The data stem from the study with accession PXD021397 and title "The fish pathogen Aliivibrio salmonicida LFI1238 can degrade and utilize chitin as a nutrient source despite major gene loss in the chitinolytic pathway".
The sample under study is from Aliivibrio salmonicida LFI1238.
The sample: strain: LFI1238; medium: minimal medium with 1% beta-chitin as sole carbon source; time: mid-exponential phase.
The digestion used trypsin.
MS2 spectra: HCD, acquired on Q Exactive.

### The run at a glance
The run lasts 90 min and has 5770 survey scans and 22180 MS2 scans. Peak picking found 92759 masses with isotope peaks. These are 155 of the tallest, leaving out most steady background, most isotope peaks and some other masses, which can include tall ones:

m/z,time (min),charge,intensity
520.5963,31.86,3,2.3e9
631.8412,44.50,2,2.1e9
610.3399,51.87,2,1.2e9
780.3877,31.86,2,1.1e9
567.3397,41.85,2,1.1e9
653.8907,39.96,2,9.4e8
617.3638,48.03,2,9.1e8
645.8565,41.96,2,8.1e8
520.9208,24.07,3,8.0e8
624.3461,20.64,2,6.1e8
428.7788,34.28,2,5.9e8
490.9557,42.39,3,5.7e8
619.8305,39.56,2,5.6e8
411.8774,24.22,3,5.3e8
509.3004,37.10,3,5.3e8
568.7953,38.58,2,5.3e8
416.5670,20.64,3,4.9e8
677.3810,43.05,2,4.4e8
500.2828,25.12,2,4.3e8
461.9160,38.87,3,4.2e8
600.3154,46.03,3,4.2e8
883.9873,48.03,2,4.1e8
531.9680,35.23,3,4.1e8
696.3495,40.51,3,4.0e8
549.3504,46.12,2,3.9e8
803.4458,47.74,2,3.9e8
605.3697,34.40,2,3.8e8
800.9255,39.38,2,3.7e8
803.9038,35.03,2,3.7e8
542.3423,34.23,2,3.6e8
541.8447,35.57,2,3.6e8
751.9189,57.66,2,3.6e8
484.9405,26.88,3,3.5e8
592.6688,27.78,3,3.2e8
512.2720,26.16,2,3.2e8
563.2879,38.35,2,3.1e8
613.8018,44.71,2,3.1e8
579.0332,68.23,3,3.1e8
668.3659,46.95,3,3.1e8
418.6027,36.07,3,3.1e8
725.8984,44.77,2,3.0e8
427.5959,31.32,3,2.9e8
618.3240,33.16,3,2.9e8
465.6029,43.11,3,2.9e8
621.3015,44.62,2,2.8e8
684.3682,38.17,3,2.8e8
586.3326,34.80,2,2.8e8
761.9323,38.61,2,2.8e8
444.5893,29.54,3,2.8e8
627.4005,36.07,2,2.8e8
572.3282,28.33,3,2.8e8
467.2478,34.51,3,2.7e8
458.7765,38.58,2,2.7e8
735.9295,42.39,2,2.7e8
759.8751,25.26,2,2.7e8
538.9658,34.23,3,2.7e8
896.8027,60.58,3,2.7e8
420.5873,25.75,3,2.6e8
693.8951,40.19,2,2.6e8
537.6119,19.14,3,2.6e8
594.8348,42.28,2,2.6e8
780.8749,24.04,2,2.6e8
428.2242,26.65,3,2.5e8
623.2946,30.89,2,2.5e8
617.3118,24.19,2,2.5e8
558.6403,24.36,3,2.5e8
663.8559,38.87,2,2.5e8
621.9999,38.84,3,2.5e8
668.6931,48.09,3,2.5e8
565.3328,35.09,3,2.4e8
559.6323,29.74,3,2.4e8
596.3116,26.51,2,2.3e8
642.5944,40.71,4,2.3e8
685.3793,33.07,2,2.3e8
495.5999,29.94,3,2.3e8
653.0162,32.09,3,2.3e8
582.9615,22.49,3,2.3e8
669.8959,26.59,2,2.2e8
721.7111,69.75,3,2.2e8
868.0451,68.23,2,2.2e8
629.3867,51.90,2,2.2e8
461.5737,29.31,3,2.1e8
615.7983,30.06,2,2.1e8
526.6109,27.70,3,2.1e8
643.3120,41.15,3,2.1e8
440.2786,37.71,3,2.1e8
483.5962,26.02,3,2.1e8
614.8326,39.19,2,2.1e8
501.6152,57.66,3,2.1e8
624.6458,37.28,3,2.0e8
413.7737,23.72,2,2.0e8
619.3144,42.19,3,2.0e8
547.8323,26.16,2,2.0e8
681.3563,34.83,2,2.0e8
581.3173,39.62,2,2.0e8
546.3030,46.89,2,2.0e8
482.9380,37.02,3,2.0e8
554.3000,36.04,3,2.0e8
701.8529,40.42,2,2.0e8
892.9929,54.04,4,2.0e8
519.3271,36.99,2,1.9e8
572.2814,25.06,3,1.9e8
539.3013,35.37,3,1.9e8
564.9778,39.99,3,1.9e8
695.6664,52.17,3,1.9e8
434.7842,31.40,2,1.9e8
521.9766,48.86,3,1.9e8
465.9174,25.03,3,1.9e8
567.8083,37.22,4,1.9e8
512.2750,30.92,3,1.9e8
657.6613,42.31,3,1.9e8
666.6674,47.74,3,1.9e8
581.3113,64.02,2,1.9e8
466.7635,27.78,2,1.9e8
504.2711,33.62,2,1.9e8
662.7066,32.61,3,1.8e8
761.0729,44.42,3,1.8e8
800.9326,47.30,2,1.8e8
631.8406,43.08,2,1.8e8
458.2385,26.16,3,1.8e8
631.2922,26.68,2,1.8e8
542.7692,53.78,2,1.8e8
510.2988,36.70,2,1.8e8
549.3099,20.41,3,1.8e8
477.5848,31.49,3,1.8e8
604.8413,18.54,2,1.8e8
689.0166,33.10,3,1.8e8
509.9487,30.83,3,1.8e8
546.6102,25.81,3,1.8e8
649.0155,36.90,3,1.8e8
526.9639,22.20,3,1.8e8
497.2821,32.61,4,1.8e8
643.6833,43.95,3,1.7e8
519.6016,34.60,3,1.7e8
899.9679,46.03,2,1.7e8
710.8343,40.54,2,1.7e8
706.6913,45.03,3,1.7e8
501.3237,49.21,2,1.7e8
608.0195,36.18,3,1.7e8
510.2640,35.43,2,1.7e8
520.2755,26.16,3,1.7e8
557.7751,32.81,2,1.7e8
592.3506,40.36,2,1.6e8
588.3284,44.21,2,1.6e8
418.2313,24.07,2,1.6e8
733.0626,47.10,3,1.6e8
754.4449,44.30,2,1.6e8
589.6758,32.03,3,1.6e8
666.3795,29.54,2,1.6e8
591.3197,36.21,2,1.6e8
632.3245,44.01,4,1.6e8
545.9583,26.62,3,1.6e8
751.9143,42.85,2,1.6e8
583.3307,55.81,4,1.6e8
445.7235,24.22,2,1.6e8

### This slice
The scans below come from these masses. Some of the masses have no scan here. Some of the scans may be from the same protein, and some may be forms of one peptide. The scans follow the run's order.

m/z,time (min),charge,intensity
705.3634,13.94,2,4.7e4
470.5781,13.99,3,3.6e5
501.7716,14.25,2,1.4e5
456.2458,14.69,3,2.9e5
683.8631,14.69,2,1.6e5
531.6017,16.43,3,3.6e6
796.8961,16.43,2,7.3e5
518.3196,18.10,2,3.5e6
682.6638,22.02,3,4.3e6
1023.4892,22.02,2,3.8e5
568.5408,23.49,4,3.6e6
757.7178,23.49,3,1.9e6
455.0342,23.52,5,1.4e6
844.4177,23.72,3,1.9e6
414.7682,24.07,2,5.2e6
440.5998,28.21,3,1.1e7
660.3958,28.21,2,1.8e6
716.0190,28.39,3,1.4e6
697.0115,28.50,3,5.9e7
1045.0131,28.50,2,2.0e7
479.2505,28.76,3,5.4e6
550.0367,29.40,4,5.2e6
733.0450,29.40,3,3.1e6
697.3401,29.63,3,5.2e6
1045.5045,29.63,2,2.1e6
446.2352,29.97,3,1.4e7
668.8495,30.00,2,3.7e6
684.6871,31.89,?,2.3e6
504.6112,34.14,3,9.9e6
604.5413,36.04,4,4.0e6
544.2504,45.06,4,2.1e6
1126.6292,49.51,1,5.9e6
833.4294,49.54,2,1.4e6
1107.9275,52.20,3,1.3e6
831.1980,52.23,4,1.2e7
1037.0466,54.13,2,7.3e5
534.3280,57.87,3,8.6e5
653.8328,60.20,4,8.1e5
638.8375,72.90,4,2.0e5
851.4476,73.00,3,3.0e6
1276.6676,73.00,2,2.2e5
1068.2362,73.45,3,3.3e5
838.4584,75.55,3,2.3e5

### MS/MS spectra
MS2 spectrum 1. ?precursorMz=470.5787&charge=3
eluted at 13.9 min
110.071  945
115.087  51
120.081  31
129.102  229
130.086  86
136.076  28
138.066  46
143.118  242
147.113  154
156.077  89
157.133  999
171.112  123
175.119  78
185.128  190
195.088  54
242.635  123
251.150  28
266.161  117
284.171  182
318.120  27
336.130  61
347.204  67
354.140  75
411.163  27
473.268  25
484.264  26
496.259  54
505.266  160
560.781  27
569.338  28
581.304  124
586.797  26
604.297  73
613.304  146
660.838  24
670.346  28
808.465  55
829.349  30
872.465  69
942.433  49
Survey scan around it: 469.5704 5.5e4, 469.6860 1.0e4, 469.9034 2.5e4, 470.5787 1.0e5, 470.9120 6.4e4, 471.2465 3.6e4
Labelled peaks: 147.113 y1 +K | 284.171 y2 +H | 569.338 y5 +TAI | 872.465 y8 +GVM[Oxidation] | 505.266 y9²⁺ +H | 613.304 y11²⁺ +SE | 185.128 b2 +AL | 942.433 b9 | 129.102 y1-H2O | 130.086 y1-NH3 | 266.161 y2-H2O | 808.465 y8-CH4SO | 473.268 y9-CH4SO²⁺ | 496.259 y9-H2O²⁺ | 560.781 y10-H2O²⁺ | 581.304 y11-CH4SO²⁺ | 604.297 y11-H2O²⁺ | 660.838 y12-H2O²⁺ | 157.133 a2 | 195.088 int. HG | 251.150 int. IH | 336.130 int. SEH-H2O | 354.140 int. SEH | 411.163 int. SEHG | 110.071 immonium H
Potential peptides:
1. ALSEHGVM[Oxidation]TAIHK 0.99
Protein: GMP reductase (guaC, B6ERC3)

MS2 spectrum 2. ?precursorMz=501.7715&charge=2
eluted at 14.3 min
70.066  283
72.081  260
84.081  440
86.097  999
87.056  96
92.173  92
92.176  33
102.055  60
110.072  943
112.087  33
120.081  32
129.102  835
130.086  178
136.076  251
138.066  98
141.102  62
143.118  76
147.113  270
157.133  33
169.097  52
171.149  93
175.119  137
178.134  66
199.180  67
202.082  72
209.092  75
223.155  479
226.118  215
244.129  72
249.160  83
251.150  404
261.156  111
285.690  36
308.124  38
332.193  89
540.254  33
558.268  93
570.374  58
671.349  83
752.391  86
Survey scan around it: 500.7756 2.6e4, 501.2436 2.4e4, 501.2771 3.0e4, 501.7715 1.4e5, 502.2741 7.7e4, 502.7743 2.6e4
Labelled peaks: 147.113 y1 +K | 261.156 y2 +N | 332.193 y3 +A | 752.391 y7 | 251.150 b2 +HL | 558.268 b5 +GSY | 671.349 b6 +I | 129.102 y1-H2O | 130.086 y1-NH3 | 244.129 y2-NH3 | 540.254 b5-H2O | 223.155 a2 | 308.124 int. GSY | 84.081 immonium K-NH3 | 86.097 immonium L/I | 87.056 immonium N | 110.072 immonium H | 136.076 immonium Y
Potential peptides:
1. HLGSYIANK 0.99
Protein: Quinolinate synthase (nadA, B6EGK6)

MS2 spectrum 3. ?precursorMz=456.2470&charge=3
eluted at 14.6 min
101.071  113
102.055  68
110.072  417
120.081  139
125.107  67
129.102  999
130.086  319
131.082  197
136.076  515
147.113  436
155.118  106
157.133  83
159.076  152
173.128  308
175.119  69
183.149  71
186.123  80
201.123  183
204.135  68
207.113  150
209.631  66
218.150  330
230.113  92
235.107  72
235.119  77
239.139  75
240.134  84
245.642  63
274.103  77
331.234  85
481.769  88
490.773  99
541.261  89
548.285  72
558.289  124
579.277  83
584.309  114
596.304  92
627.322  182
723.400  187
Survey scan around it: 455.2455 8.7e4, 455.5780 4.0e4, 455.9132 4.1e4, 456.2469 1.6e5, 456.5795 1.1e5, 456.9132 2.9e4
Labelled peaks: 147.113 y1 +K | 218.150 y2 +A | 331.234 y3 +I | 723.400 y6 +TQY | 490.773 y8²⁺ +EK | 548.285 y9²⁺ +D | 627.322 y11²⁺ +SA | 201.123 b2 +LS | 129.102 y1-H2O | 130.086 y1-NH3 | 239.139 y4-NH3²⁺ | 481.769 y8-H2O²⁺ | 173.128 a2 | 131.082 int. SA-CO | 159.076 int. SA | 230.113 int. TQ | 274.103 int. SAD | 101.071 immonium Q | 102.055 immonium E | 136.076 immonium Y
Potential peptides:
1. LSADEKTQYIAK 0.99
Protein: Quinolinate synthase (nadA, B6EGK6)

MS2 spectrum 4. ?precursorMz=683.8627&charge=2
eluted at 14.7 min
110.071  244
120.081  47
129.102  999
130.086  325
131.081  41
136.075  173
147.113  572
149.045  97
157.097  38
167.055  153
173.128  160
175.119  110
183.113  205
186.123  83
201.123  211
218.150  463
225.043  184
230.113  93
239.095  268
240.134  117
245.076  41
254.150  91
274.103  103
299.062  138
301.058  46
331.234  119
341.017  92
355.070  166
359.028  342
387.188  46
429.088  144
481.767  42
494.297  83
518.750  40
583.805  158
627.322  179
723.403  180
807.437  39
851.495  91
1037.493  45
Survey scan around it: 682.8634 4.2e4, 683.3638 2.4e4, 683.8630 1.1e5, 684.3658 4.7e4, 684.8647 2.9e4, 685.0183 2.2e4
The same neutral mass as scan 3, in a different charge state and at about the same time. The peaks in common include scan 3's b2, y1, y2, y3, y6 and y11²⁺.
Labelled peaks: 147.113 y1 +K | 218.150 y2 +A | 331.234 y3 +I | 494.297 y4 +Y | 723.403 y6 +TQ | 851.495 y7 +K | 583.805 y10²⁺ +ADE | 627.322 y11²⁺ +S | 201.123 b2 +LS | 387.188 b4 +AD | 518.750 b9²⁺ | 129.102 y1-H2O | 130.086 y1-NH3 | 481.767 y8-H2O²⁺ | 183.113 b2-H2O | 254.150 b3-H2O | 173.128 a2 | 230.113 int. TQ | 245.076 int. DE | 274.103 int. SAD | 136.075 immonium Y
Potential peptides:
1. LSADEKTQYIAK 0.99
Protein: Quinolinate synthase (nadA, B6EGK6)

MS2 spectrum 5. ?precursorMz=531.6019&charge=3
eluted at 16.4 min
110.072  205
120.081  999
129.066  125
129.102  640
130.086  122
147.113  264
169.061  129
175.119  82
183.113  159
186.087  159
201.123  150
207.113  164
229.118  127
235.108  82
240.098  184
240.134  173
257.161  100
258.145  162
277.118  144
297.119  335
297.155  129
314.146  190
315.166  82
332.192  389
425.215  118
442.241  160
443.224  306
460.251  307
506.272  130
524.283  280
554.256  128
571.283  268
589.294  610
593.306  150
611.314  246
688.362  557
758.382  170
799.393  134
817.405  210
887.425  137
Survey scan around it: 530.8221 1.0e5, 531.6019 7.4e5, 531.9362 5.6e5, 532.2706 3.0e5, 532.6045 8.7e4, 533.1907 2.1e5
Labelled peaks: 147.113 y1 +K | 332.192 y3 +GQ | 460.251 y4 +Q | 589.294 y5 +E | 688.362 y6 +V | 817.405 y7 +E | 443.224 b4 | 315.166 b6²⁺ +VS | 129.102 y1-H2O | 130.086 y1-NH3 | 257.161 y2-H2O | 258.145 y2-NH3 | 442.241 y4-H2O | 571.283 y5-H2O | 799.393 y7-H2O | 169.061 b2-H2O | 297.119 b3-H2O | 425.215 b4-H2O | 524.283 b5-H2O | 611.314 b6-H2O | 758.382 b7-H2O | 887.425 b8-H2O | 186.087 int. GQ | 201.123 int. EV-CO | 207.113 int. SF-CO | 229.118 int. EV | 235.108 int. SF | 277.118 int. FE | 314.146 int. QGQ | 120.081 immonium F
Potential peptides:
1. EGQKVSFEVEQGQK 0.99
Protein: Cold shock protein (cspV, B6EP01)

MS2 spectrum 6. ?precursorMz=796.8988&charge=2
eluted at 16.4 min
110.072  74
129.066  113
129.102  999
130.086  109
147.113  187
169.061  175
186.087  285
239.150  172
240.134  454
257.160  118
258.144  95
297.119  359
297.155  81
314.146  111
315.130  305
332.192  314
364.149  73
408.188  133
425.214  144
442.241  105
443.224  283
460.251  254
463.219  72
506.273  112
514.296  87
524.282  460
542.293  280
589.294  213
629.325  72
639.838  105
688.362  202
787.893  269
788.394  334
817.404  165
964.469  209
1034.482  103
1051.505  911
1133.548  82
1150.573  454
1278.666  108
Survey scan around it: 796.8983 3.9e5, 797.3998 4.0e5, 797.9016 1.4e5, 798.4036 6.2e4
The same neutral mass as scan 5, at another charge and at about the same time. Shared peaks include scan 5's b4, y1, y3, y4, y5, y6 and y7.
Labelled peaks: 147.113 y1 +K | 332.192 y3 +GQ | 460.251 y4 +Q | 589.294 y5 +E | 688.362 y6 +V | 817.404 y7 +E | 964.469 y8 +F | 1051.505 y9 +S | 1150.573 y10 +V | 1278.666 y11 +K | 639.838 y11²⁺ | 315.130 b3 +EGQ | 443.224 b4 +K | 542.293 b5 +V | 629.325 b6 +S | 1133.548 b10 | 129.102 y1-H2O | 130.086 y1-NH3 | 257.160 y2-H2O | 258.144 y2-NH3 | 442.241 y4-H2O | 1034.482 y9-NH3 | 169.061 b2-H2O | 297.119 b3-H2O | 425.214 b4-H2O | 524.282 b5-H2O | 514.296 a5 | 787.893 prec-H2O²⁺ | 186.087 int. GQ | 314.146 int. QGQ | 364.149 int. SFE | 463.219 int. VSFE | 788.394 prec-H2O²⁺+i
Potential peptides:
1. EGQKVSFEVEQGQK 0.99
Protein: Cold shock protein (cspV, B6EP01)

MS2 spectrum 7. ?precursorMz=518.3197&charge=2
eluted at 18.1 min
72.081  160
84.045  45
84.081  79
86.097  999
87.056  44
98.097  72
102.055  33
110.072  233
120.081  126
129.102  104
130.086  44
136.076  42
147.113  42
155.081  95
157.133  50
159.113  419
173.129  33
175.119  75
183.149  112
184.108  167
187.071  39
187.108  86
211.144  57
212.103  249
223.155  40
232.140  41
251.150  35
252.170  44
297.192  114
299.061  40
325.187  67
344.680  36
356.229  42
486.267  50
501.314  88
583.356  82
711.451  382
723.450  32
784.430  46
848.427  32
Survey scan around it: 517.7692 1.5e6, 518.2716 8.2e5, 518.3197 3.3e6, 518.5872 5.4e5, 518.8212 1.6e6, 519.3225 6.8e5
Labelled peaks: none made
Potential peptides: unknown

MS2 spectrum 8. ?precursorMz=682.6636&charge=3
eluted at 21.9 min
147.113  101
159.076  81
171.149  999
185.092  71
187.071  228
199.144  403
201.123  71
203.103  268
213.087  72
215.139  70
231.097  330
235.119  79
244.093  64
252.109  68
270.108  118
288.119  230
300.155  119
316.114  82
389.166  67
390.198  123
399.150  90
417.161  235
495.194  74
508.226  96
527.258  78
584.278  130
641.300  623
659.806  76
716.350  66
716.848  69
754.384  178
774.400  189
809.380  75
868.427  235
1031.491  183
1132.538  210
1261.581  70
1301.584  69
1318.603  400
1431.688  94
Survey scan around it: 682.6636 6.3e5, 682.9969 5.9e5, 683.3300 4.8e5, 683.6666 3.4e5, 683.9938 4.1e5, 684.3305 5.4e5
Labelled peaks: 147.113 y1 +K | 390.198 y3 +NE | 527.258 y4 +H | 584.278 y5 +G | 641.300 y6 +G | 754.384 y7 +I | 868.427 y8 +N | 1031.491 y9 +Y | 1132.538 y10 +T | 1261.581 y11 +E | 1318.603 y12 +G | 659.806 y12²⁺ | 1431.688 y13 +I | 716.350 y13²⁺ | 809.380 y15²⁺ +GE | 199.144 b2 +VV | 1301.584 y12-NH3 | 171.149 a2 | 159.076 int. EG-CO | 187.071 int. EG | 201.123 int. VT | 203.103 int. TE-CO | 213.087 int. TE-H2O | 231.097 int. TE | 244.093 int. NE | 252.109 int. HN | 270.108 int. TEG-H2O | 288.119 int. TEG | 300.155 int. GEI | 316.114 int. EGE | 417.161 int. TEGE | 716.848 y13²⁺+i
Potential peptides:
1. VVTEGEIGETYNIGGHNEK 0.99
Protein: dTDP-glucose 4,6-dehydratase (rmlB, B6EPD7)

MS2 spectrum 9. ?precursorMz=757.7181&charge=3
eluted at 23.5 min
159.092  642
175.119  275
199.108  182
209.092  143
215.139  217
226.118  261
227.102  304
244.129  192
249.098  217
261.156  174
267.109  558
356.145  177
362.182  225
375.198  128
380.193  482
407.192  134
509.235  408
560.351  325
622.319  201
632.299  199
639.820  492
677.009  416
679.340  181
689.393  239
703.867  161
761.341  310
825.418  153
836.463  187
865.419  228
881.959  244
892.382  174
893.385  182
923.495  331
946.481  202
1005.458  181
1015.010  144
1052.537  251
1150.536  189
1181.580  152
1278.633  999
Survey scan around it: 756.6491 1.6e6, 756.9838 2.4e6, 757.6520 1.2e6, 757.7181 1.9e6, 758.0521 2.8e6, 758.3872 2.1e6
Labelled peaks: 560.351 y5 | 689.393 y6 +E | 836.463 y7 +F | 923.495 y8 +S | 1052.537 y9 +E | 1181.580 y10 +E | 1278.633 y11 +P | 639.820 y11²⁺ | 703.867 y12²⁺ +K | 825.418 y14²⁺ +GW | 881.959 y15²⁺ +L | 946.481 y16²⁺ +E | 1015.010 y17²⁺ +H | 677.009 y17³⁺ | 380.193 b3 +IEH | 509.235 b4 +E | 622.319 b5 +L | 679.340 b6 +G | 865.419 b7 +W | 362.182 b3-H2O | 215.139 a2 | 199.108 int. PE-CO | 209.092 int. PE-H2O | 227.102 int. PE | 249.098 int. EH-H2O | 267.109 int. EH | 356.145 int. PEE | 159.092 immonium W
Potential peptides:
1. IEHELGWKPEESFESGIRK 0.99
Protein: dTDP-glucose 4,6-dehydratase (rmlB, B6EPD7)
Probably mixed in: TGEVHDGESTTDFMEQEAER (3+, m/z 756.65): 175.119 y1 | 375.198 y3 | 632.299 y5 | 761.341 y6 | 892.382 y7

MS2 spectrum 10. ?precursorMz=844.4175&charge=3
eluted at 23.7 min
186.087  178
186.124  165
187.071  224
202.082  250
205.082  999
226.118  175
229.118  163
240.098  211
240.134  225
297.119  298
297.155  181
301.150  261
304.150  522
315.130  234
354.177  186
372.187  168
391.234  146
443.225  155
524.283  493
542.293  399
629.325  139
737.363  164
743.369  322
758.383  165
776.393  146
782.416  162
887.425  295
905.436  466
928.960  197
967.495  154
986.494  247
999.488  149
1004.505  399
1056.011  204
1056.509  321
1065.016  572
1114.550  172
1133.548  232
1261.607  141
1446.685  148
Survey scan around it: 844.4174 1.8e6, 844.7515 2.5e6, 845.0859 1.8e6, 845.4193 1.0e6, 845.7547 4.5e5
Relative to scan 6, the neutral mass is about 938.45 Da heavier. Shared peaks include that scan's b3, b4, b5, b6 and b10.
Labelled peaks: 205.082 y2 +GE | 304.150 y3 +V | 187.071 b2 +EG | 315.130 b3 +Q | 443.225 b4 +K | 542.293 b5 +V | 629.325 b6 +S | 776.393 b7 +F | 905.436 b8 +E | 1004.505 b9 +V | 1133.548 b10 +E | 1261.607 b11 +Q | 1446.685 b13 +GQ | 928.960 b17²⁺ | 1065.016 b20²⁺ +ASN | 1114.550 b21²⁺ +V | 297.119 b3-H2O | 524.283 b5-H2O | 758.383 b7-H2O | 887.425 b8-H2O | 986.494 b9-H2O | 999.488 b19-NH3²⁺ | 1056.011 b20-H2O²⁺ | 1056.509 b20-NH3²⁺ | 186.087 int. GQ | 186.124 int. KG | 202.082 int. SN | 226.118 int. PQ | 229.118 int. EV | 297.155 int. PQA | 301.150 int. SNV | 354.177 int. GPQA | 372.187 int. ASNV
Potential peptides:
1. EGQKVSFEVEQGQKGPQASNVVGE 0.99
Protein: Cold shock protein (cspV, B6EP01)

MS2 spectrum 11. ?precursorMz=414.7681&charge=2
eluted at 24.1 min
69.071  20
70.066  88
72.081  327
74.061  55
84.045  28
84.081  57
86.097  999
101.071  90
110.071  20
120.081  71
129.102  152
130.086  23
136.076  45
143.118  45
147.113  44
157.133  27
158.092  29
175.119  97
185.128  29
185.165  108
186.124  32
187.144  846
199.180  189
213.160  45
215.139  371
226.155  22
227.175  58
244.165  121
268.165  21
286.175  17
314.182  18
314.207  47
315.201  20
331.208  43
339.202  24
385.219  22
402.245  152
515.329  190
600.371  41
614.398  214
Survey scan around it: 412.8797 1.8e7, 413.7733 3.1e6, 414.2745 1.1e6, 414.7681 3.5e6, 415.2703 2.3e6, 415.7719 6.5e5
Labelled peaks: 175.119 y1 +R | 331.208 y3 +GV | 402.245 y4 +A | 515.329 y5 +I | 614.398 y6 +V | 215.139 b2 +TL | 314.207 b3 +V | 158.092 y1-NH3 | 314.182 y3-NH3 | 385.219 y4-NH3 | 74.061 a1 | 187.144 a2 | 157.133 int. IA-CO | 185.128 int. IA | 185.165 int. LV-CO | 213.160 int. LV | 72.081 immonium V | 86.097 immonium L/I
Potential peptides:
1. TLVIAGVR 0.99
Protein: Quinolinate synthase (nadA, B6EGK6)

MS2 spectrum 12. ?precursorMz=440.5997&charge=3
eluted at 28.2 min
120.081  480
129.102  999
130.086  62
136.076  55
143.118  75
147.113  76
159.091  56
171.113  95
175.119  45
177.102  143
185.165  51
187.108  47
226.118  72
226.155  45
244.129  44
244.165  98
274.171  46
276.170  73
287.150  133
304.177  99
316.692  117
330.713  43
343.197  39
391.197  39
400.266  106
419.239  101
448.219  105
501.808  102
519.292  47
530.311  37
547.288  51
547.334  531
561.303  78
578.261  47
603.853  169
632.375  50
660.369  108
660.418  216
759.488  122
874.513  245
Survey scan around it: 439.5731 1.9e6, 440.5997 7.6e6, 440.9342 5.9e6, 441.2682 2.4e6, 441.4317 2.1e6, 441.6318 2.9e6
Labelled peaks: 147.113 y1 +K | 244.165 y2 +P | 400.266 y3 +R | 547.334 y4 +F | 274.171 y4²⁺ | 660.418 y5 +L | 330.713 y5²⁺ | 759.488 y6 +V | 874.513 y7 +D | 501.808 y8²⁺ +K | 603.853 y10²⁺ +GF | 171.113 b2 +LG | 561.303 b5 +FKD | 660.369 b6 +V | 129.102 y1-H2O | 130.086 y1-NH3 | 226.155 y2-H2O | 530.311 y4-NH3 | 143.118 a2 | 632.375 a6 | 244.129 int. KD | 276.170 int. FK | 304.177 int. FR | 343.197 int. KDV | 391.197 int. FKD | 448.219 int. GFKD | 120.081 immonium F
Potential peptides:
1. LGFKDVLFRPK 0.99
Protein: GMP reductase (guaC, B6ERC3)

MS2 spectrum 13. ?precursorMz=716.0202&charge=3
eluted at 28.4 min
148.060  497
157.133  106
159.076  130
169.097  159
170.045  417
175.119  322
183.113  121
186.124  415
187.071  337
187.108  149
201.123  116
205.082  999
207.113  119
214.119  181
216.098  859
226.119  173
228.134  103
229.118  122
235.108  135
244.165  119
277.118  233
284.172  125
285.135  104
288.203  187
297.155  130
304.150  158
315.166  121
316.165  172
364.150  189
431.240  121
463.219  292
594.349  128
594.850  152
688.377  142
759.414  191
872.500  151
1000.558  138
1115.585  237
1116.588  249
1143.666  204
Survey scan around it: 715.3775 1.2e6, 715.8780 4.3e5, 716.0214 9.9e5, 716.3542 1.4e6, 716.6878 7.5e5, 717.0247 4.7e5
Labelled peaks: 148.060 y1 +E | 205.082 y2 +G | 304.150 y3 +V | 187.108 b2 +VS | 463.219 b4 +FE | 187.071 y2-H2O | 169.097 b2-H2O | 316.165 b3-H2O | 297.155 int. PQA | 364.150 int. SFE
Potential peptides:
1. VSFEVEQGQK[Carbamidomethyl]GPQASNVVGE 0.30
Protein: Cold shock protein (cspV, B6EP01), if the peptide is right

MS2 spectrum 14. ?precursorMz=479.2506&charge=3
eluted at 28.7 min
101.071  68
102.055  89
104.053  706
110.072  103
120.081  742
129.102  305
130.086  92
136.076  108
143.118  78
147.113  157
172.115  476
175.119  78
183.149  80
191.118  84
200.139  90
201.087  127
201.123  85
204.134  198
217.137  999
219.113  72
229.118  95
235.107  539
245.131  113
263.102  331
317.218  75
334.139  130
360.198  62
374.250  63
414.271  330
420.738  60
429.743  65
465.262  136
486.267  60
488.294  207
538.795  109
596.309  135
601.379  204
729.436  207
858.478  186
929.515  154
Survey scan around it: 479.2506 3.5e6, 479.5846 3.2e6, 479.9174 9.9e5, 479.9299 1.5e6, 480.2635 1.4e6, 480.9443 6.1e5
Labelled peaks: 147.113 y1 +K | 374.250 y3 +AR | 488.294 y4 +N | 601.379 y5 +L | 729.436 y6 +Q | 858.478 y7 +E | 429.743 y7²⁺ | 929.515 y8 +A | 465.262 y8²⁺ | 538.795 y9²⁺ +F | 596.309 y10²⁺ +D | 245.131 b2 +ML | 129.102 y1-H2O | 130.086 y1-NH3 | 420.738 y7-H2O²⁺ | 217.137 a2 | 191.118 int. FA-CO | 201.087 int. AE | 201.123 int. LD-CO | 219.113 int. FA | 229.118 int. LD | 235.107 int. DF-CO | 263.102 int. DF | 334.139 int. DFA | 101.071 immonium Q | 102.055 immonium E | 104.053 immonium M | 120.081 immonium F
Potential peptides:
1. MLDFAEQLNARK 0.99
Protein: Quinolinate synthase (nadA, B6EGK6)

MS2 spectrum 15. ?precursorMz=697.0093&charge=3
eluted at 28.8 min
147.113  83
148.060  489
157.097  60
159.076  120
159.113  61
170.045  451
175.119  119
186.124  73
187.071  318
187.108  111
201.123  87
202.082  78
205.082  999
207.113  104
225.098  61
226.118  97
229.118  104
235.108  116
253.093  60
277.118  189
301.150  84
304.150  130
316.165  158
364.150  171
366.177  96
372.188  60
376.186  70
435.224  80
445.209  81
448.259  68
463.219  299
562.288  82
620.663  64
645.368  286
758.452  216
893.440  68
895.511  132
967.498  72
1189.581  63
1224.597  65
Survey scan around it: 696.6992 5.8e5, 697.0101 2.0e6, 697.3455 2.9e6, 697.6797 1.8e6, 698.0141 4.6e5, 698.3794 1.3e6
Relative to scan 10, this peptide measures about 442.22 Da lighter. Recurring here: scan 10's y2 and y3. Shifted by that mass, divided by the ion's charge: scan 10's b8 to 463.219 (b4 here), b9 to 562.288 (b5 here), b21²⁺ to 893.440 (b17²⁺ here).
Labelled peaks: 148.060 y1 +E | 205.082 y2 +G | 304.150 y3 +V | 187.108 b2 +VS | 463.219 b4 +FE | 562.288 b5 +V | 1189.581 b11 | 893.440 b17²⁺ | 187.071 y2-H2O | 316.165 b3-H2O | 445.209 b4-H2O | 159.113 a2 | 435.224 a4 | 157.097 int. VG | 159.076 int. AS | 186.124 int. KG | 201.123 int. EV-CO | 202.082 int. SN | 207.113 int. SF-CO | 226.118 int. PQ | 229.118 int. EV | 235.108 int. SF | 277.118 int. FE | 301.150 int. SNV | 364.150 int. SFE | 372.188 int. ASNV | 376.186 int. FEV
Potential peptides:
1. VSFEVEQGQKGPQASNVVGE 0.90
Protein: Cold shock protein (cspV, B6EP01)

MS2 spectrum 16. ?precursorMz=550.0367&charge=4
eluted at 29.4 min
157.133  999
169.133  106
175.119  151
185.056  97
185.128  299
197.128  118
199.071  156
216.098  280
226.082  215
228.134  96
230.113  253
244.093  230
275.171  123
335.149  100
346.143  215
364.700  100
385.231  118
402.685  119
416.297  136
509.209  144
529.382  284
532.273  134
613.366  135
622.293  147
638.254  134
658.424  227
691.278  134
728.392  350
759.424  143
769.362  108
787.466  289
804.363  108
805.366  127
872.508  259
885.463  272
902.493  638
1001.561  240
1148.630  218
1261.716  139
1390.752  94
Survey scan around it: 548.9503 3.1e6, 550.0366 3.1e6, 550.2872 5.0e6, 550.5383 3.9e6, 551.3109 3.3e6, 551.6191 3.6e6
Labelled peaks: 416.297 y3 +RIK | 529.382 y4 +I | 658.424 y5 +E | 787.466 y6 +E | 902.493 y7 +D | 1001.561 y8 +V | 1148.630 y9 +F | 1261.716 y10 +I | 1390.752 y11 +E | 885.463 y16²⁺ | 532.273 y19⁴⁺ +LNE | 185.128 b2 +AL | 385.231 y6-H2O²⁺ | 157.133 a2 | 216.098 int. NE-CO | 226.082 int. NE-H2O | 228.134 int. LN | 244.093 int. NE
Potential peptides:
1. ALNEGGAGHEIFVDEEIRIK 0.99
Protein: Quinolinate synthase (nadA, B6EGK6)

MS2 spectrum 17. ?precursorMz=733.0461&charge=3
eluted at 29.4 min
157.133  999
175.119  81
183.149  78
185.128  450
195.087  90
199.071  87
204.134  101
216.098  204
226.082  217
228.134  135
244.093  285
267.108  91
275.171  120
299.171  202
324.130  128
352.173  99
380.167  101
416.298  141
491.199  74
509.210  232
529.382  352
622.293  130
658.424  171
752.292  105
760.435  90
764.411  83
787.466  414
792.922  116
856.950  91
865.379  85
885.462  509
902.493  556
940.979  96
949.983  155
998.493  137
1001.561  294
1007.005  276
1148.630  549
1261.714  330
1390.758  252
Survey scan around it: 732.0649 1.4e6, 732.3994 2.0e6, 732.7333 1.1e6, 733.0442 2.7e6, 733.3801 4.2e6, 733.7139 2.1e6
Same neutral mass as scan 16, in a different charge state and at about the same time. Shared peaks include scan 16's y5, y6, y7, y8, y9, y10, y11 and y16²⁺.
Labelled peaks: 416.298 y3 +RIK | 529.382 y4 +I | 658.424 y5 +E | 787.466 y6 +E | 902.493 y7 +D | 1001.561 y8 +V | 1148.630 y9 +F | 1261.714 y10 +I | 1390.758 y11 +E | 764.411 y12²⁺ +H | 792.922 y13²⁺ +G | 856.950 y15²⁺ +GA | 885.462 y16²⁺ +G | 949.983 y17²⁺ +E | 1007.005 y18²⁺ +N | 185.128 b2 +AL | 299.171 b3 +N | 940.979 y17-H2O²⁺ | 998.493 y18-NH3²⁺ | 157.133 a2 | 195.087 int. GH | 216.098 int. NE-CO | 226.082 int. NE-H2O | 228.134 int. LN | 244.093 int. NE | 267.108 int. HE | 324.130 int. GHE
Potential peptides:
1. ALNEGGAGHEIFVDEEIRIK 0.99
Protein: Quinolinate synthase (nadA, B6EGK6)

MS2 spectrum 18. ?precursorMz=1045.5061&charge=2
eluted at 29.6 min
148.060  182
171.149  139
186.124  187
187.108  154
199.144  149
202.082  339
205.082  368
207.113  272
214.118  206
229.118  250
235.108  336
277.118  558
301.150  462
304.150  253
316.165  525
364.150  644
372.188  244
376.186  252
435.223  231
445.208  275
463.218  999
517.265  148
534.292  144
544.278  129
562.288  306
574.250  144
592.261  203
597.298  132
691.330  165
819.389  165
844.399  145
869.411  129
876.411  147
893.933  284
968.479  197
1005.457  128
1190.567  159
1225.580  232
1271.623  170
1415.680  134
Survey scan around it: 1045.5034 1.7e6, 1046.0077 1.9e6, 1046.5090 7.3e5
Relative to scan 15, the neutral mass is about 0.99 Da heavier. The peaks in common include scan 15's b2, b4, b5, y1, y2 and y3. Moved by the same mass, divided by the ion's charge: that scan's b11 to 1190.567, b17²⁺ to 893.933.
Labelled peaks: 148.060 y1 +E | 205.082 y2 +G | 304.150 y3 +V | 517.265 y5 +NV | 1271.623 y13 | 187.108 b2 +VS | 463.218 b4 +FE | 562.288 b5 +V | 691.330 b6 +E | 819.389 b7 +Q | 876.411 b8 +G | 1005.457 b9 +Q[Deamidated] | 1190.567 b11 +KG | 1415.680 b13 +PQ | 844.399 b16²⁺ +ASN | 893.933 b17²⁺ +V | 316.165 b3-H2O | 445.208 b4-H2O | 544.278 b5-H2O | 435.223 a4 | 534.292 a5 | 171.149 int. VV-CO | 186.124 int. KG | 199.144 int. VV | 202.082 int. SN | 207.113 int. SF-CO | 214.118 int. NV | 229.118 int. EV | 235.108 int. SF | 277.118 int. FE | 301.150 int. SNV | 364.150 int. SFE | 372.188 int. GQ[Deamidated]KG | 376.186 int. FEV | 597.298 int. PQASNV
Potential peptides:
1. VSFEVEQGQ[Deamidated]KGPQASNVVGE 0.95
Protein: Cold shock protein (cspV, B6EP01)

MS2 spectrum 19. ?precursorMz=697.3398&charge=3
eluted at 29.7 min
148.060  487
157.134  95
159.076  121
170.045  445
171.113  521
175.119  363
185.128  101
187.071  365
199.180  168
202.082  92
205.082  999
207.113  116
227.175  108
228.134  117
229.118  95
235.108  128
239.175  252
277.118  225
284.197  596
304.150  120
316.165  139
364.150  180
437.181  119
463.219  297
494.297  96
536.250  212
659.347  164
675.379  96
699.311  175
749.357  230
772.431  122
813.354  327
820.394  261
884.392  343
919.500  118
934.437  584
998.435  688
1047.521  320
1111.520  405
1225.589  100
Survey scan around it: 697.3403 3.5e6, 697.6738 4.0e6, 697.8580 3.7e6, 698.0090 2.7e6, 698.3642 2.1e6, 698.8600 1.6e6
Labelled peaks: 148.060 y1 +E | 205.082 y2 +G | 304.150 y3 +V | 463.219 b4 | 187.071 y2-H2O | 884.392 y9-NH3 | 316.165 b3-H2O | 364.150 int. SFE
Potential peptides:
1. VSFEVEQGQKGPQASN[Deamidated]VVGE 0.25
2. VSFEVEQGQKGPQ[Deamidated]ASNVVGE 0.10
3. VSFEVEQ[Deamidated]GQKGPQASNVVGE 0.10
4. VSFEVEQGQ[Deamidated]KGPQASNVVGE 0.10
These differ only in where the modification sits.
Protein: Cold shock protein (cspV, B6EP01), if the peptide is right

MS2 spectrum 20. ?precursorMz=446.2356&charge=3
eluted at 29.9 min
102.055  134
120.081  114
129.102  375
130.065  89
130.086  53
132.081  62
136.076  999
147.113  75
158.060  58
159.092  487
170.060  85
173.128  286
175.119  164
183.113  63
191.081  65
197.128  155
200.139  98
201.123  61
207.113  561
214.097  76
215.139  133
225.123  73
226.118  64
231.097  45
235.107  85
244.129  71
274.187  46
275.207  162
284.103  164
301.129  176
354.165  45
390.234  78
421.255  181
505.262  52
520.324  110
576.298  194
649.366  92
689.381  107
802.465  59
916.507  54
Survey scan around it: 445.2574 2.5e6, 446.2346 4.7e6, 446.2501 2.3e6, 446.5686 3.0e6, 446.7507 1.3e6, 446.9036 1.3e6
Labelled peaks: 147.113 y1 +K | 275.207 y2 +K | 390.234 y3 +D | 505.262 y4 +D | 576.298 y5 +A | 689.381 y6 +L | 802.465 y7 +L | 916.507 y8 +N | 235.107 b2 +AY | 129.102 y1-H2O | 130.086 y1-NH3 | 244.129 y4-H2O²⁺ | 207.113 a2 | 301.129 int. WN | 136.076 immonium Y | 159.092 immonium W
Potential peptides:
1. AYWNLLADDKK 0.99
Protein: dTDP-glucose 4,6-dehydratase (rmlB, B6EPD7)

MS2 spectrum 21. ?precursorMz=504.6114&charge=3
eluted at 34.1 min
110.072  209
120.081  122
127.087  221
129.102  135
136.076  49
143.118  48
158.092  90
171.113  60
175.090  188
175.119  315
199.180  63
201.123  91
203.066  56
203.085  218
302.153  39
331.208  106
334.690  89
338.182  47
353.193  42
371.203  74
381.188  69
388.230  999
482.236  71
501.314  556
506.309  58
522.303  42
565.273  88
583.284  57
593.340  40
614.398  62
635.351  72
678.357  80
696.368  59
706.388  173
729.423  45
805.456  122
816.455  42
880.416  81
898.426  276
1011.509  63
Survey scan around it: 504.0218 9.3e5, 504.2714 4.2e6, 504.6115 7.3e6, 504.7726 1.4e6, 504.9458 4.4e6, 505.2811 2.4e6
Labelled peaks: 175.119 y1 +R | 331.208 y3 +GV | 388.230 y4 +G | 501.314 y5 +L | 614.398 y6 +I | 729.423 y7 +D | 816.455 y8 +S | 381.188 b4 | 482.236 b5 +T | 583.284 b6 +T | 696.368 b7 +I | 898.426 b9 +SD | 1011.509 b10 +I | 158.092 y1-NH3 | 371.203 y4-NH3 | 565.273 b6-H2O | 678.357 b7-H2O | 880.416 b9-H2O | 353.193 a4 | 143.118 int. LG-CO | 171.113 int. LG | 201.123 int. IS | 203.066 int. SD | 338.182 int. VHT | 110.072 immonium H
Potential peptides:
1. GSVHTTISDILGGVR 0.99
Protein: GMP reductase (guaC, B6ERC3)
Probably mixed in: AMVAEFLAR (2+, m/z 504.27): 203.085 b2 | 302.153 b3 | 506.309 y4 | 635.351 y5 | 706.388 y6 | 805.456 y7

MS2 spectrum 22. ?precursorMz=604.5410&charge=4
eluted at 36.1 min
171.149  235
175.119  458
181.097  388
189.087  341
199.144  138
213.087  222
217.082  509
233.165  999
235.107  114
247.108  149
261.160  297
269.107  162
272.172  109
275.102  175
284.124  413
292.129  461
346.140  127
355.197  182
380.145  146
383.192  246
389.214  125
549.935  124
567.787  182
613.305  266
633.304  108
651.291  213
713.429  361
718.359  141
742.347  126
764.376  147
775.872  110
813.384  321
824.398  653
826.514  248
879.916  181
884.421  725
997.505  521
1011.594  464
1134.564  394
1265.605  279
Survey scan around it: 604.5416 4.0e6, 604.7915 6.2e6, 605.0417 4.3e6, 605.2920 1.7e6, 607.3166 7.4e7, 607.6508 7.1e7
Labelled peaks: 175.119 y1 +R | 389.214 y3 +VD | 613.305 y5 +SH | 742.347 y6 +E | 813.384 y7 +A | 884.421 y8 +A | 997.505 y9 +L | 1134.564 y10 +H | 567.787 y10²⁺ | 1265.605 y11 +M | 633.304 y11²⁺ | 718.359 y13²⁺ +AV | 775.872 y14²⁺ +D | 824.398 y15²⁺ +P | 549.935 y15³⁺ | 261.160 b2 +IF | 879.916 y16-NH3²⁺ | 233.165 a2 | 189.087 int. SE-CO | 213.087 int. PD | 217.082 int. SE | 235.107 int. FS | 269.107 int. MH | 284.124 int. PDA | 292.129 int. YQ | 380.145 int. SEY | 383.192 int. PDAV | 651.291 int. PDAVMH
Potential peptides:
1. IFSEYQPDAVMHLAAESHVDR 0.99
Protein: dTDP-glucose 4,6-dehydratase (rmlB, B6EPD7)

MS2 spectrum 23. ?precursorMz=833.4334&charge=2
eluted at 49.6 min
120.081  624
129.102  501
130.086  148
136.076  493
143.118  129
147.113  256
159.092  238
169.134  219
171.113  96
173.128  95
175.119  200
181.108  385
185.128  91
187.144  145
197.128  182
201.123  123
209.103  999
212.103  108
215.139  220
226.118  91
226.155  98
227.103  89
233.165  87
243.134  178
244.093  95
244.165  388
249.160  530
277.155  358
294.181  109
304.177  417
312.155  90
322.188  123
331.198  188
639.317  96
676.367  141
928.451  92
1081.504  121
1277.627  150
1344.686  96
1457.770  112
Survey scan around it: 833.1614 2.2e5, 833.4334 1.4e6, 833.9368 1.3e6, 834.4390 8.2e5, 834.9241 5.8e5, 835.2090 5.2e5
Labelled peaks: 147.113 y1 +K | 244.165 y2 +P | 331.198 y3 +S | 1344.686 y11 | 1457.770 y12 +L | 209.103 b2 +HA | 322.188 b3 +L | 928.451 b8 | 129.102 y1-H2O | 130.086 y1-NH3 | 226.155 y2-H2O | 304.177 b3-H2O | 181.108 a2 | 173.128 int. LS-CO | 185.128 int. AL | 201.123 int. LS | 244.093 int. QD | 249.160 int. YL-CO | 277.155 int. YL | 120.081 immonium F | 136.076 immonium Y
Potential peptides:
1. HALSYLQDFLFSPK 0.90
Protein: ATP-binding protein Uup (uup, B6ELS0)

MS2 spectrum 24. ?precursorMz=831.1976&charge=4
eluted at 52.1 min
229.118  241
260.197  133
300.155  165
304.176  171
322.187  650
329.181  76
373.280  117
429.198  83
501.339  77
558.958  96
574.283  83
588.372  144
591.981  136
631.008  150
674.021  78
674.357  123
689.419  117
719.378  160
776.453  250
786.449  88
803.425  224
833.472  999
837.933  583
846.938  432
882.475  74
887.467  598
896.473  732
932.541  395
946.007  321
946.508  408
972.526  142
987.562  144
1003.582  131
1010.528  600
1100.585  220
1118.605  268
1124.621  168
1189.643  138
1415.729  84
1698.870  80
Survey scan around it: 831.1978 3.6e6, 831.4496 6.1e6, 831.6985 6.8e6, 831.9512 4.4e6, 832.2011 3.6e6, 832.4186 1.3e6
Labelled peaks: 260.197 y2 +IK | 373.280 y3 +L | 501.339 y4 +Q | 588.372 y5 +S | 689.419 y6 +T | 776.453 y7 +S | 833.472 y8 +G | 932.541 y9 +V | 1003.582 y10 +A | 1118.605 y11 +D | 1189.643 y12 +A | 322.187 b3 +ALH | 987.562 b10 | 1124.621 b11 +H | 719.378 b14²⁺ +PES | 803.425 b16²⁺ +PA | 846.938 b17²⁺ +S | 896.473 b18²⁺ +V | 946.007 b19²⁺ +V | 631.008 b19³⁺ | 1010.528 b20²⁺ +E | 674.021 b20³⁺ | 1100.585 y11-H2O | 304.176 b3-H2O | 837.933 b17-H2O²⁺ | 887.467 b18-H2O²⁺ | 229.118 int. VE | 300.155 int. LAD | 329.181 int. SQL | 429.198 int. ELAD | 674.357 b20³⁺+i | 946.508 b19²⁺+i
Potential peptides:
1. ALHPDAAVLVHPESPASVVELADAVGSTSQLIK 0.99
Protein: Quinolinate synthase (nadA, B6EGK6)

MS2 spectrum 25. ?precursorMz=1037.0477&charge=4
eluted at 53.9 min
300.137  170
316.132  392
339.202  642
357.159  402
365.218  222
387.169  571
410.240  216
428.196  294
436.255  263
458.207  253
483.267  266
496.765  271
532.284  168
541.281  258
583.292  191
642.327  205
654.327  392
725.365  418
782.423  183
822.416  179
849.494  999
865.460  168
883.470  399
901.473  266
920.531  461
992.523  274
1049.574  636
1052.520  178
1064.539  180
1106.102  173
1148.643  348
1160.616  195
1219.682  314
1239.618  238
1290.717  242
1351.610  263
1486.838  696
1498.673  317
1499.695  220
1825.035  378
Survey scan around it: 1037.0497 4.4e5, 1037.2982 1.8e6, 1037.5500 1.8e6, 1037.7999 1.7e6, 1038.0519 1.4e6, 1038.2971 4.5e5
Labelled peaks: none made
Potential peptides: no confident match

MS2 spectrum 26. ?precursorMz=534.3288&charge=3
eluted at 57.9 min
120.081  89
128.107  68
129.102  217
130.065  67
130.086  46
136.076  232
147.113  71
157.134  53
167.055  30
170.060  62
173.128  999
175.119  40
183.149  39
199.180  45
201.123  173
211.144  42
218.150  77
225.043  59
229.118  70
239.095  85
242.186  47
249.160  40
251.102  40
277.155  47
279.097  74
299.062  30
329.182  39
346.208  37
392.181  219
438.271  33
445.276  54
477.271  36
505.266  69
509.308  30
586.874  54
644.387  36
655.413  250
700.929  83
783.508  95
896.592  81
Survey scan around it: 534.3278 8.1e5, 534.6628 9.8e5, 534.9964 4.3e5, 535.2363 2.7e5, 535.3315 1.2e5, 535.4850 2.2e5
Labelled peaks: 147.113 y1 +K | 218.150 y2 +A | 346.208 y3 +Q | 445.276 y4 +V | 655.413 y6 +PI | 783.508 y7 +K | 896.592 y8 +L | 586.874 y10²⁺ +YL | 644.387 y11²⁺ +D | 700.929 y12²⁺ +L | 201.123 b2 +SI | 129.102 y1-H2O | 130.086 y1-NH3 | 329.182 y3-NH3 | 173.128 a2 | 183.149 int. PI-CO | 211.144 int. PI | 229.118 int. LD | 242.186 int. LK | 249.160 int. YL-CO | 251.102 int. DY-CO | 277.155 int. YL | 279.097 int. DY | 392.181 int. LDY | 438.271 int. PIVQ | 505.266 int. ILDY | 509.308 int. PIVQA | 136.076 immonium Y
Potential peptides:
1. SILDYLLKPIVQAK 0.99
Protein: Membrane fusion protein (MFP) family protein (VSAL_II1101, B6EPY9)

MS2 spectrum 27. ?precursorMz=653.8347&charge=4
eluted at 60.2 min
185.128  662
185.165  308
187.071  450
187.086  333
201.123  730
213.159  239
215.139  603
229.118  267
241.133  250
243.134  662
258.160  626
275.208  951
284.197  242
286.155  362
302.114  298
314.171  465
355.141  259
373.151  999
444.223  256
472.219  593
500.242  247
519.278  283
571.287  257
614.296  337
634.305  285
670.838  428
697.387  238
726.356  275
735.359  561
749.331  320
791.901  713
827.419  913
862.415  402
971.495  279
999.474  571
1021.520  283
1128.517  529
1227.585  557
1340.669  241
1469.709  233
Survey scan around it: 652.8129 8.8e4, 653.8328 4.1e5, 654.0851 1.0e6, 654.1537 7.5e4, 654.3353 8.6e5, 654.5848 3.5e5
Labelled peaks: 275.208 y2 +KK | 519.278 y4 +ED | 634.305 y5 +D | 749.331 y6 +D | 862.415 y7 +L | 999.474 y8 +H | 500.242 y8²⁺ | 1128.517 y9 +E | 1227.585 y10 +V | 614.296 y10²⁺ | 1340.669 y11 +I | 670.838 y11²⁺ | 1469.709 y12 +E | 735.359 y12²⁺ | 791.901 y13²⁺ +L | 827.419 y14²⁺ +A | 1021.520 y18²⁺ | 187.071 b2 +AD | 373.151 b3 +W | 472.219 b4 +V | 571.287 b5 +V | 726.356 y12-H2O²⁺ | 355.141 b3-H2O | 444.223 a4 | 185.128 int. IA | 185.165 int. IV-CO | 201.123 int. VT | 213.159 int. IV | 215.139 int. LE-CO | 229.118 int. VE | 243.134 int. LE | 258.160 int. WV-CO | 286.155 int. WV | 302.114 int. DW | 314.171 int. ALE
Potential peptides:
1. ADWVVTSSIALEIVEHLDDEDKK 0.99
Protein: Quinolinate synthase (nadA, B6EGK6)

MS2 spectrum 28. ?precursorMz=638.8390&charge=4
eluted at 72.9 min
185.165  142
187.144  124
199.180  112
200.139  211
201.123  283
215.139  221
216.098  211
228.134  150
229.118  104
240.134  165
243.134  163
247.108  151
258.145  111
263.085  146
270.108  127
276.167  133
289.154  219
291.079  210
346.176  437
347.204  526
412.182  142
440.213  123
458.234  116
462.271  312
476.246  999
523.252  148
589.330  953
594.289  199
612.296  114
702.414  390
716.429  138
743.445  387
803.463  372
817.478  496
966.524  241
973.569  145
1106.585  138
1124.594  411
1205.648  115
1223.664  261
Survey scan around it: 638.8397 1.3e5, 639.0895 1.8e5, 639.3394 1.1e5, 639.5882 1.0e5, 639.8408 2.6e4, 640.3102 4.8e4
Labelled peaks: 276.167 y2 +TR | 347.204 y3 +A | 476.246 y4 +E | 589.330 y5 +L | 702.414 y6 +L | 803.463 y7 +T | 966.524 y8 +Y | 1124.594 y10 +GT | 1223.664 y11 +V | 201.123 b2 +SI | 612.296 b7 | 458.234 y4-H2O | 1106.585 y10-H2O | 1205.648 y11-H2O | 523.252 b6-H2O | 594.289 b7-H2O | 187.144 int. TL-CO | 200.139 int. NI-CO | 215.139 int. TL | 216.098 int. TN | 228.134 int. NI | 229.118 int. ID | 240.134 int. PAA | 243.134 int. IE | 258.145 int. VGT | 270.108 int. DGP
Potential peptides:
1. SIDGPAAFIETNIVGTYTLLEATR 0.90
Protein: dTDP-glucose 4,6-dehydratase (rmlB, B6EPD7)

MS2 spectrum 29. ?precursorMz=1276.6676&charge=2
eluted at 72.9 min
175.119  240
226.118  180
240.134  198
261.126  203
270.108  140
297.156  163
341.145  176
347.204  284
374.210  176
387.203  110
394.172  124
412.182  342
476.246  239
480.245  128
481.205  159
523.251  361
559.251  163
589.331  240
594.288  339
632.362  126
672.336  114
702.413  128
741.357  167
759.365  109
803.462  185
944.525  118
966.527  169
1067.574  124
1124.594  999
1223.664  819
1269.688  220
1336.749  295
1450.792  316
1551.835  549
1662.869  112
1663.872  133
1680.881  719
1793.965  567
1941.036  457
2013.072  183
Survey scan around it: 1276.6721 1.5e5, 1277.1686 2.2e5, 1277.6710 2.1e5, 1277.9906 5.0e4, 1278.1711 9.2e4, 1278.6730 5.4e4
Same neutral mass as scan 28, in a different charge state and at about the same time. Shared peaks include scan 28's y3, y4, y5, y6, y7, y8, y10 and y11.
Labelled peaks: 175.119 y1 +R | 347.204 y3 +AT | 476.246 y4 +E | 589.331 y5 +L | 702.413 y6 +L | 803.462 y7 +T | 966.527 y8 +Y | 1067.574 y9 +T | 1124.594 y10 +G | 1223.664 y11 +V | 1336.749 y12 +I | 1450.792 y13 +N | 1551.835 y14 +T | 1680.881 y15 +E | 1793.965 y16 +I | 1941.036 y17 +F | 759.365 b8 | 1662.869 y15-H2O | 523.251 b6-H2O | 594.288 b7-H2O | 741.357 b8-H2O | 226.118 int. GPA | 240.134 int. PAA | 270.108 int. DGP | 297.156 int. GPAA | 341.145 int. DGPA | 387.203 int. PAAF | 1663.872 y15-H2O+i
Potential peptides:
1. SIDGPAAFIETNIVGTYTLLEATR 0.99
Protein: dTDP-glucose 4,6-dehydratase (rmlB, B6EPD7)

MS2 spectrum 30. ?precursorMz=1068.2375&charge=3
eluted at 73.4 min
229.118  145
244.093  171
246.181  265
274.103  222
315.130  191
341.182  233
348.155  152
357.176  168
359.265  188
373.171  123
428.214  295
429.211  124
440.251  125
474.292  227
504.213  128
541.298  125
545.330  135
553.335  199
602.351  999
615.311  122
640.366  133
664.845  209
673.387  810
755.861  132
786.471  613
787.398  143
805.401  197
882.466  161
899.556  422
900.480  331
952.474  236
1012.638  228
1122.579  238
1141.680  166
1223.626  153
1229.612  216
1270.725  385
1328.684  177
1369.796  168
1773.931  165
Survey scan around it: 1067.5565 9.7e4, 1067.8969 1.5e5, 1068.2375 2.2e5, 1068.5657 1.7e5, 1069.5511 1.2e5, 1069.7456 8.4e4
Labelled peaks: 246.181 y2 +VK | 359.265 y3 +I | 474.292 y4 +D | 545.330 y5 +A | 602.351 y6 +G | 673.387 y7 +A | 786.471 y8 +L | 899.556 y9 +I | 1012.638 y10 +L | 1141.680 y11 +E | 1270.725 y12 +E | 1369.796 y13 +V | 1773.931 y17 | 348.155 b3 +AEF | 787.398 b7 | 900.480 b8 +I | 1229.612 b12 | 615.311 b12²⁺ | 1328.684 b13 +V | 664.845 b13²⁺ | 882.466 b8-H2O | 229.118 int. VE | 244.093 int. GAD | 274.103 int. TGD | 315.130 int. AGAD | 341.182 int. PDK | 357.176 int. GADI | 373.171 int. VTGD | 440.251 int. PDKV | 553.335 int. PDKVI | 640.366 int. PDKVIS
Potential peptides:
1. AEFPDKVISAGNVVTGDMVEELILAGADIVK isolated at M+2 0.99
Protein: GMP reductase (guaC, B6ERC3)

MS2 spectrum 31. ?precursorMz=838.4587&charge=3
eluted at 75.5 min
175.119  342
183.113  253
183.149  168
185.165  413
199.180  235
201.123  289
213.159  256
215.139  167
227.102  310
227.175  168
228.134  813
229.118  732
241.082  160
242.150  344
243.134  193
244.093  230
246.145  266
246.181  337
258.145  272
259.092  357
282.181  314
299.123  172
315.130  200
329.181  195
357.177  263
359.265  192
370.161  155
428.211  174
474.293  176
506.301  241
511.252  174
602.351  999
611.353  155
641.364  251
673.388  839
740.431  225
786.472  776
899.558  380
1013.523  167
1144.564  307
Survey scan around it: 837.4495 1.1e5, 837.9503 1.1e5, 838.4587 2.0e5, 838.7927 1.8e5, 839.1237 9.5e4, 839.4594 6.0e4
Labelled peaks: 246.181 y2 +VK | 359.265 y3 +I | 474.293 y4 +D | 602.351 y6 +GA | 673.388 y7 +A | 786.472 y8 +L | 899.558 y9 +I | 213.159 b2 +VI | 641.364 b7 | 740.431 b8 +V | 1013.523 b11 +TGD | 1144.564 b12 +M | 282.181 b3-H2O | 185.165 a2 | 183.113 int. IS-H2O | 199.180 int. LI-CO | 201.123 int. IS | 215.139 int. EL-CO | 227.175 int. LI | 229.118 int. VE | 241.082 int. EE-H2O | 242.150 int. LAG | 243.134 int. EL | 244.093 int. GAD | 258.145 int. VTG | 259.092 int. EE | 315.130 int. AGAD | 329.181 int. ISAG | 357.177 int. GADI
Potential peptides:
1. VISAGNVVTGDMVEELILAGADIVK 0.99
Protein: GMP reductase (guaC, B6ERC3)

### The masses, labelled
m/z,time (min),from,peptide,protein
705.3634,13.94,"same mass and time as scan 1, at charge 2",ALSEHGVM[Oxidation]TAIHK,guaC
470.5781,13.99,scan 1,ALSEHGVM[Oxidation]TAIHK,guaC
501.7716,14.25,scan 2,HLGSYIANK,nadA
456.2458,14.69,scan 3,LSADEKTQYIAK,nadA
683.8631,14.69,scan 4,LSADEKTQYIAK,nadA
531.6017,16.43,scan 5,EGQKVSFEVEQGQK,cspV
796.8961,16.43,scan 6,EGQKVSFEVEQGQK,cspV
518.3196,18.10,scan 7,unassigned,-
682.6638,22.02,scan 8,VVTEGEIGETYNIGGHNEK,rmlB
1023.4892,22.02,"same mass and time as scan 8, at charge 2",VVTEGEIGETYNIGGHNEK,rmlB
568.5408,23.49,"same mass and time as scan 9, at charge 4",IEHELGWKPEESFESGIRK,rmlB
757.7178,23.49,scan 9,IEHELGWKPEESFESGIRK,rmlB
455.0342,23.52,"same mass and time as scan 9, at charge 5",IEHELGWKPEESFESGIRK,rmlB
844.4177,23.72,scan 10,EGQKVSFEVEQGQKGPQASNVVGE,cspV
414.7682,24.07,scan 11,TLVIAGVR,nadA
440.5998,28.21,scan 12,LGFKDVLFRPK,guaC
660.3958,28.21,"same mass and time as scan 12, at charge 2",LGFKDVLFRPK,guaC
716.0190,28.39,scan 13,VSFEVEQGQK[Carbamidomethyl]GPQASNVVGE (only a guess),"cspV, if the peptide is right"
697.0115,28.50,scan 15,VSFEVEQGQKGPQASNVVGE,cspV
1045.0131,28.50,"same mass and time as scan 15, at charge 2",VSFEVEQGQKGPQASNVVGE,cspV
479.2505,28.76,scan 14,MLDFAEQLNARK,nadA
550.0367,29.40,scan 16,ALNEGGAGHEIFVDEEIRIK,nadA
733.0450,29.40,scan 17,ALNEGGAGHEIFVDEEIRIK,nadA
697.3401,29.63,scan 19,VSFEVEQGQKGPQASN[Deamidated]VVGE (only a guess),"cspV, if the peptide is right"
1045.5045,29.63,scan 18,VSFEVEQGQ[Deamidated]KGPQASNVVGE,cspV
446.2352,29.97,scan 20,AYWNLLADDKK,rmlB
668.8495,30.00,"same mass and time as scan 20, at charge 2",AYWNLLADDKK,rmlB
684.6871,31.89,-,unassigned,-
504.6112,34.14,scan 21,GSVHTTISDILGGVR,guaC
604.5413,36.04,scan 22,IFSEYQPDAVMHLAAESHVDR,rmlB
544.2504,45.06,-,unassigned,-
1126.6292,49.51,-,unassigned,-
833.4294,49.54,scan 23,HALSYLQDFLFSPK,uup
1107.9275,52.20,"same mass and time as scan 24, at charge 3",ALHPDAAVLVHPESPASVVELADAVGSTSQLIK,nadA
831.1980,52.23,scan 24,ALHPDAAVLVHPESPASVVELADAVGSTSQLIK,nadA
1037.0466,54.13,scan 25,unassigned,-
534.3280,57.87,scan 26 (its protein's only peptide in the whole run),SILDYLLKPIVQAK,Membrane fusion protein (MFP) family protein (B6EPY9) (rests on one peptide)
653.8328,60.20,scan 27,ADWVVTSSIALEIVEHLDDEDKK,nadA
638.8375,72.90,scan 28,SIDGPAAFIETNIVGTYTLLEATR,rmlB
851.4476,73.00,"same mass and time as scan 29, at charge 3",SIDGPAAFIETNIVGTYTLLEATR,rmlB
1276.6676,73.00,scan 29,SIDGPAAFIETNIVGTYTLLEATR,rmlB
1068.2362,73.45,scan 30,AEFPDKVISAGNVVTGDMVEELILAGADIVK isolated at M+2,guaC
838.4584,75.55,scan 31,VISAGNVVTGDMVEELILAGADIVK,guaC

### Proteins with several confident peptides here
- Scans 1, 12, 21, 30 and 31: 5 peptides of GMP reductase (guaC, B6ERC3). These scans cover residues 9-19, 65-77, 147-177 and 299-313 of its 347 residues.
- Scans 2, 3, 4, 11, 14, 16, 17, 24 and 27: 7 peptides of Quinolinate synthase (nadA, B6EGK6). These scans cover residues 21-32, 82-89, 150-172, 180-188, 216-248, 311-330 and 338-349 of its 349 residues.
- Scans 5, 6, 10, 15 and 18: 3 peptides of Cold shock protein (cspV, B6EP01). These scans cover residues 46-69 of its 69 residues. Scans 13 and 19 may belong here too.
- Scans 8, 9, 20, 22, 28 and 29: 5 peptides of dTDP-glucose 4,6-dehydratase (rmlB, B6EPD7). These scans cover residues 68-123, 238-256 and 307-325 of its 363 residues.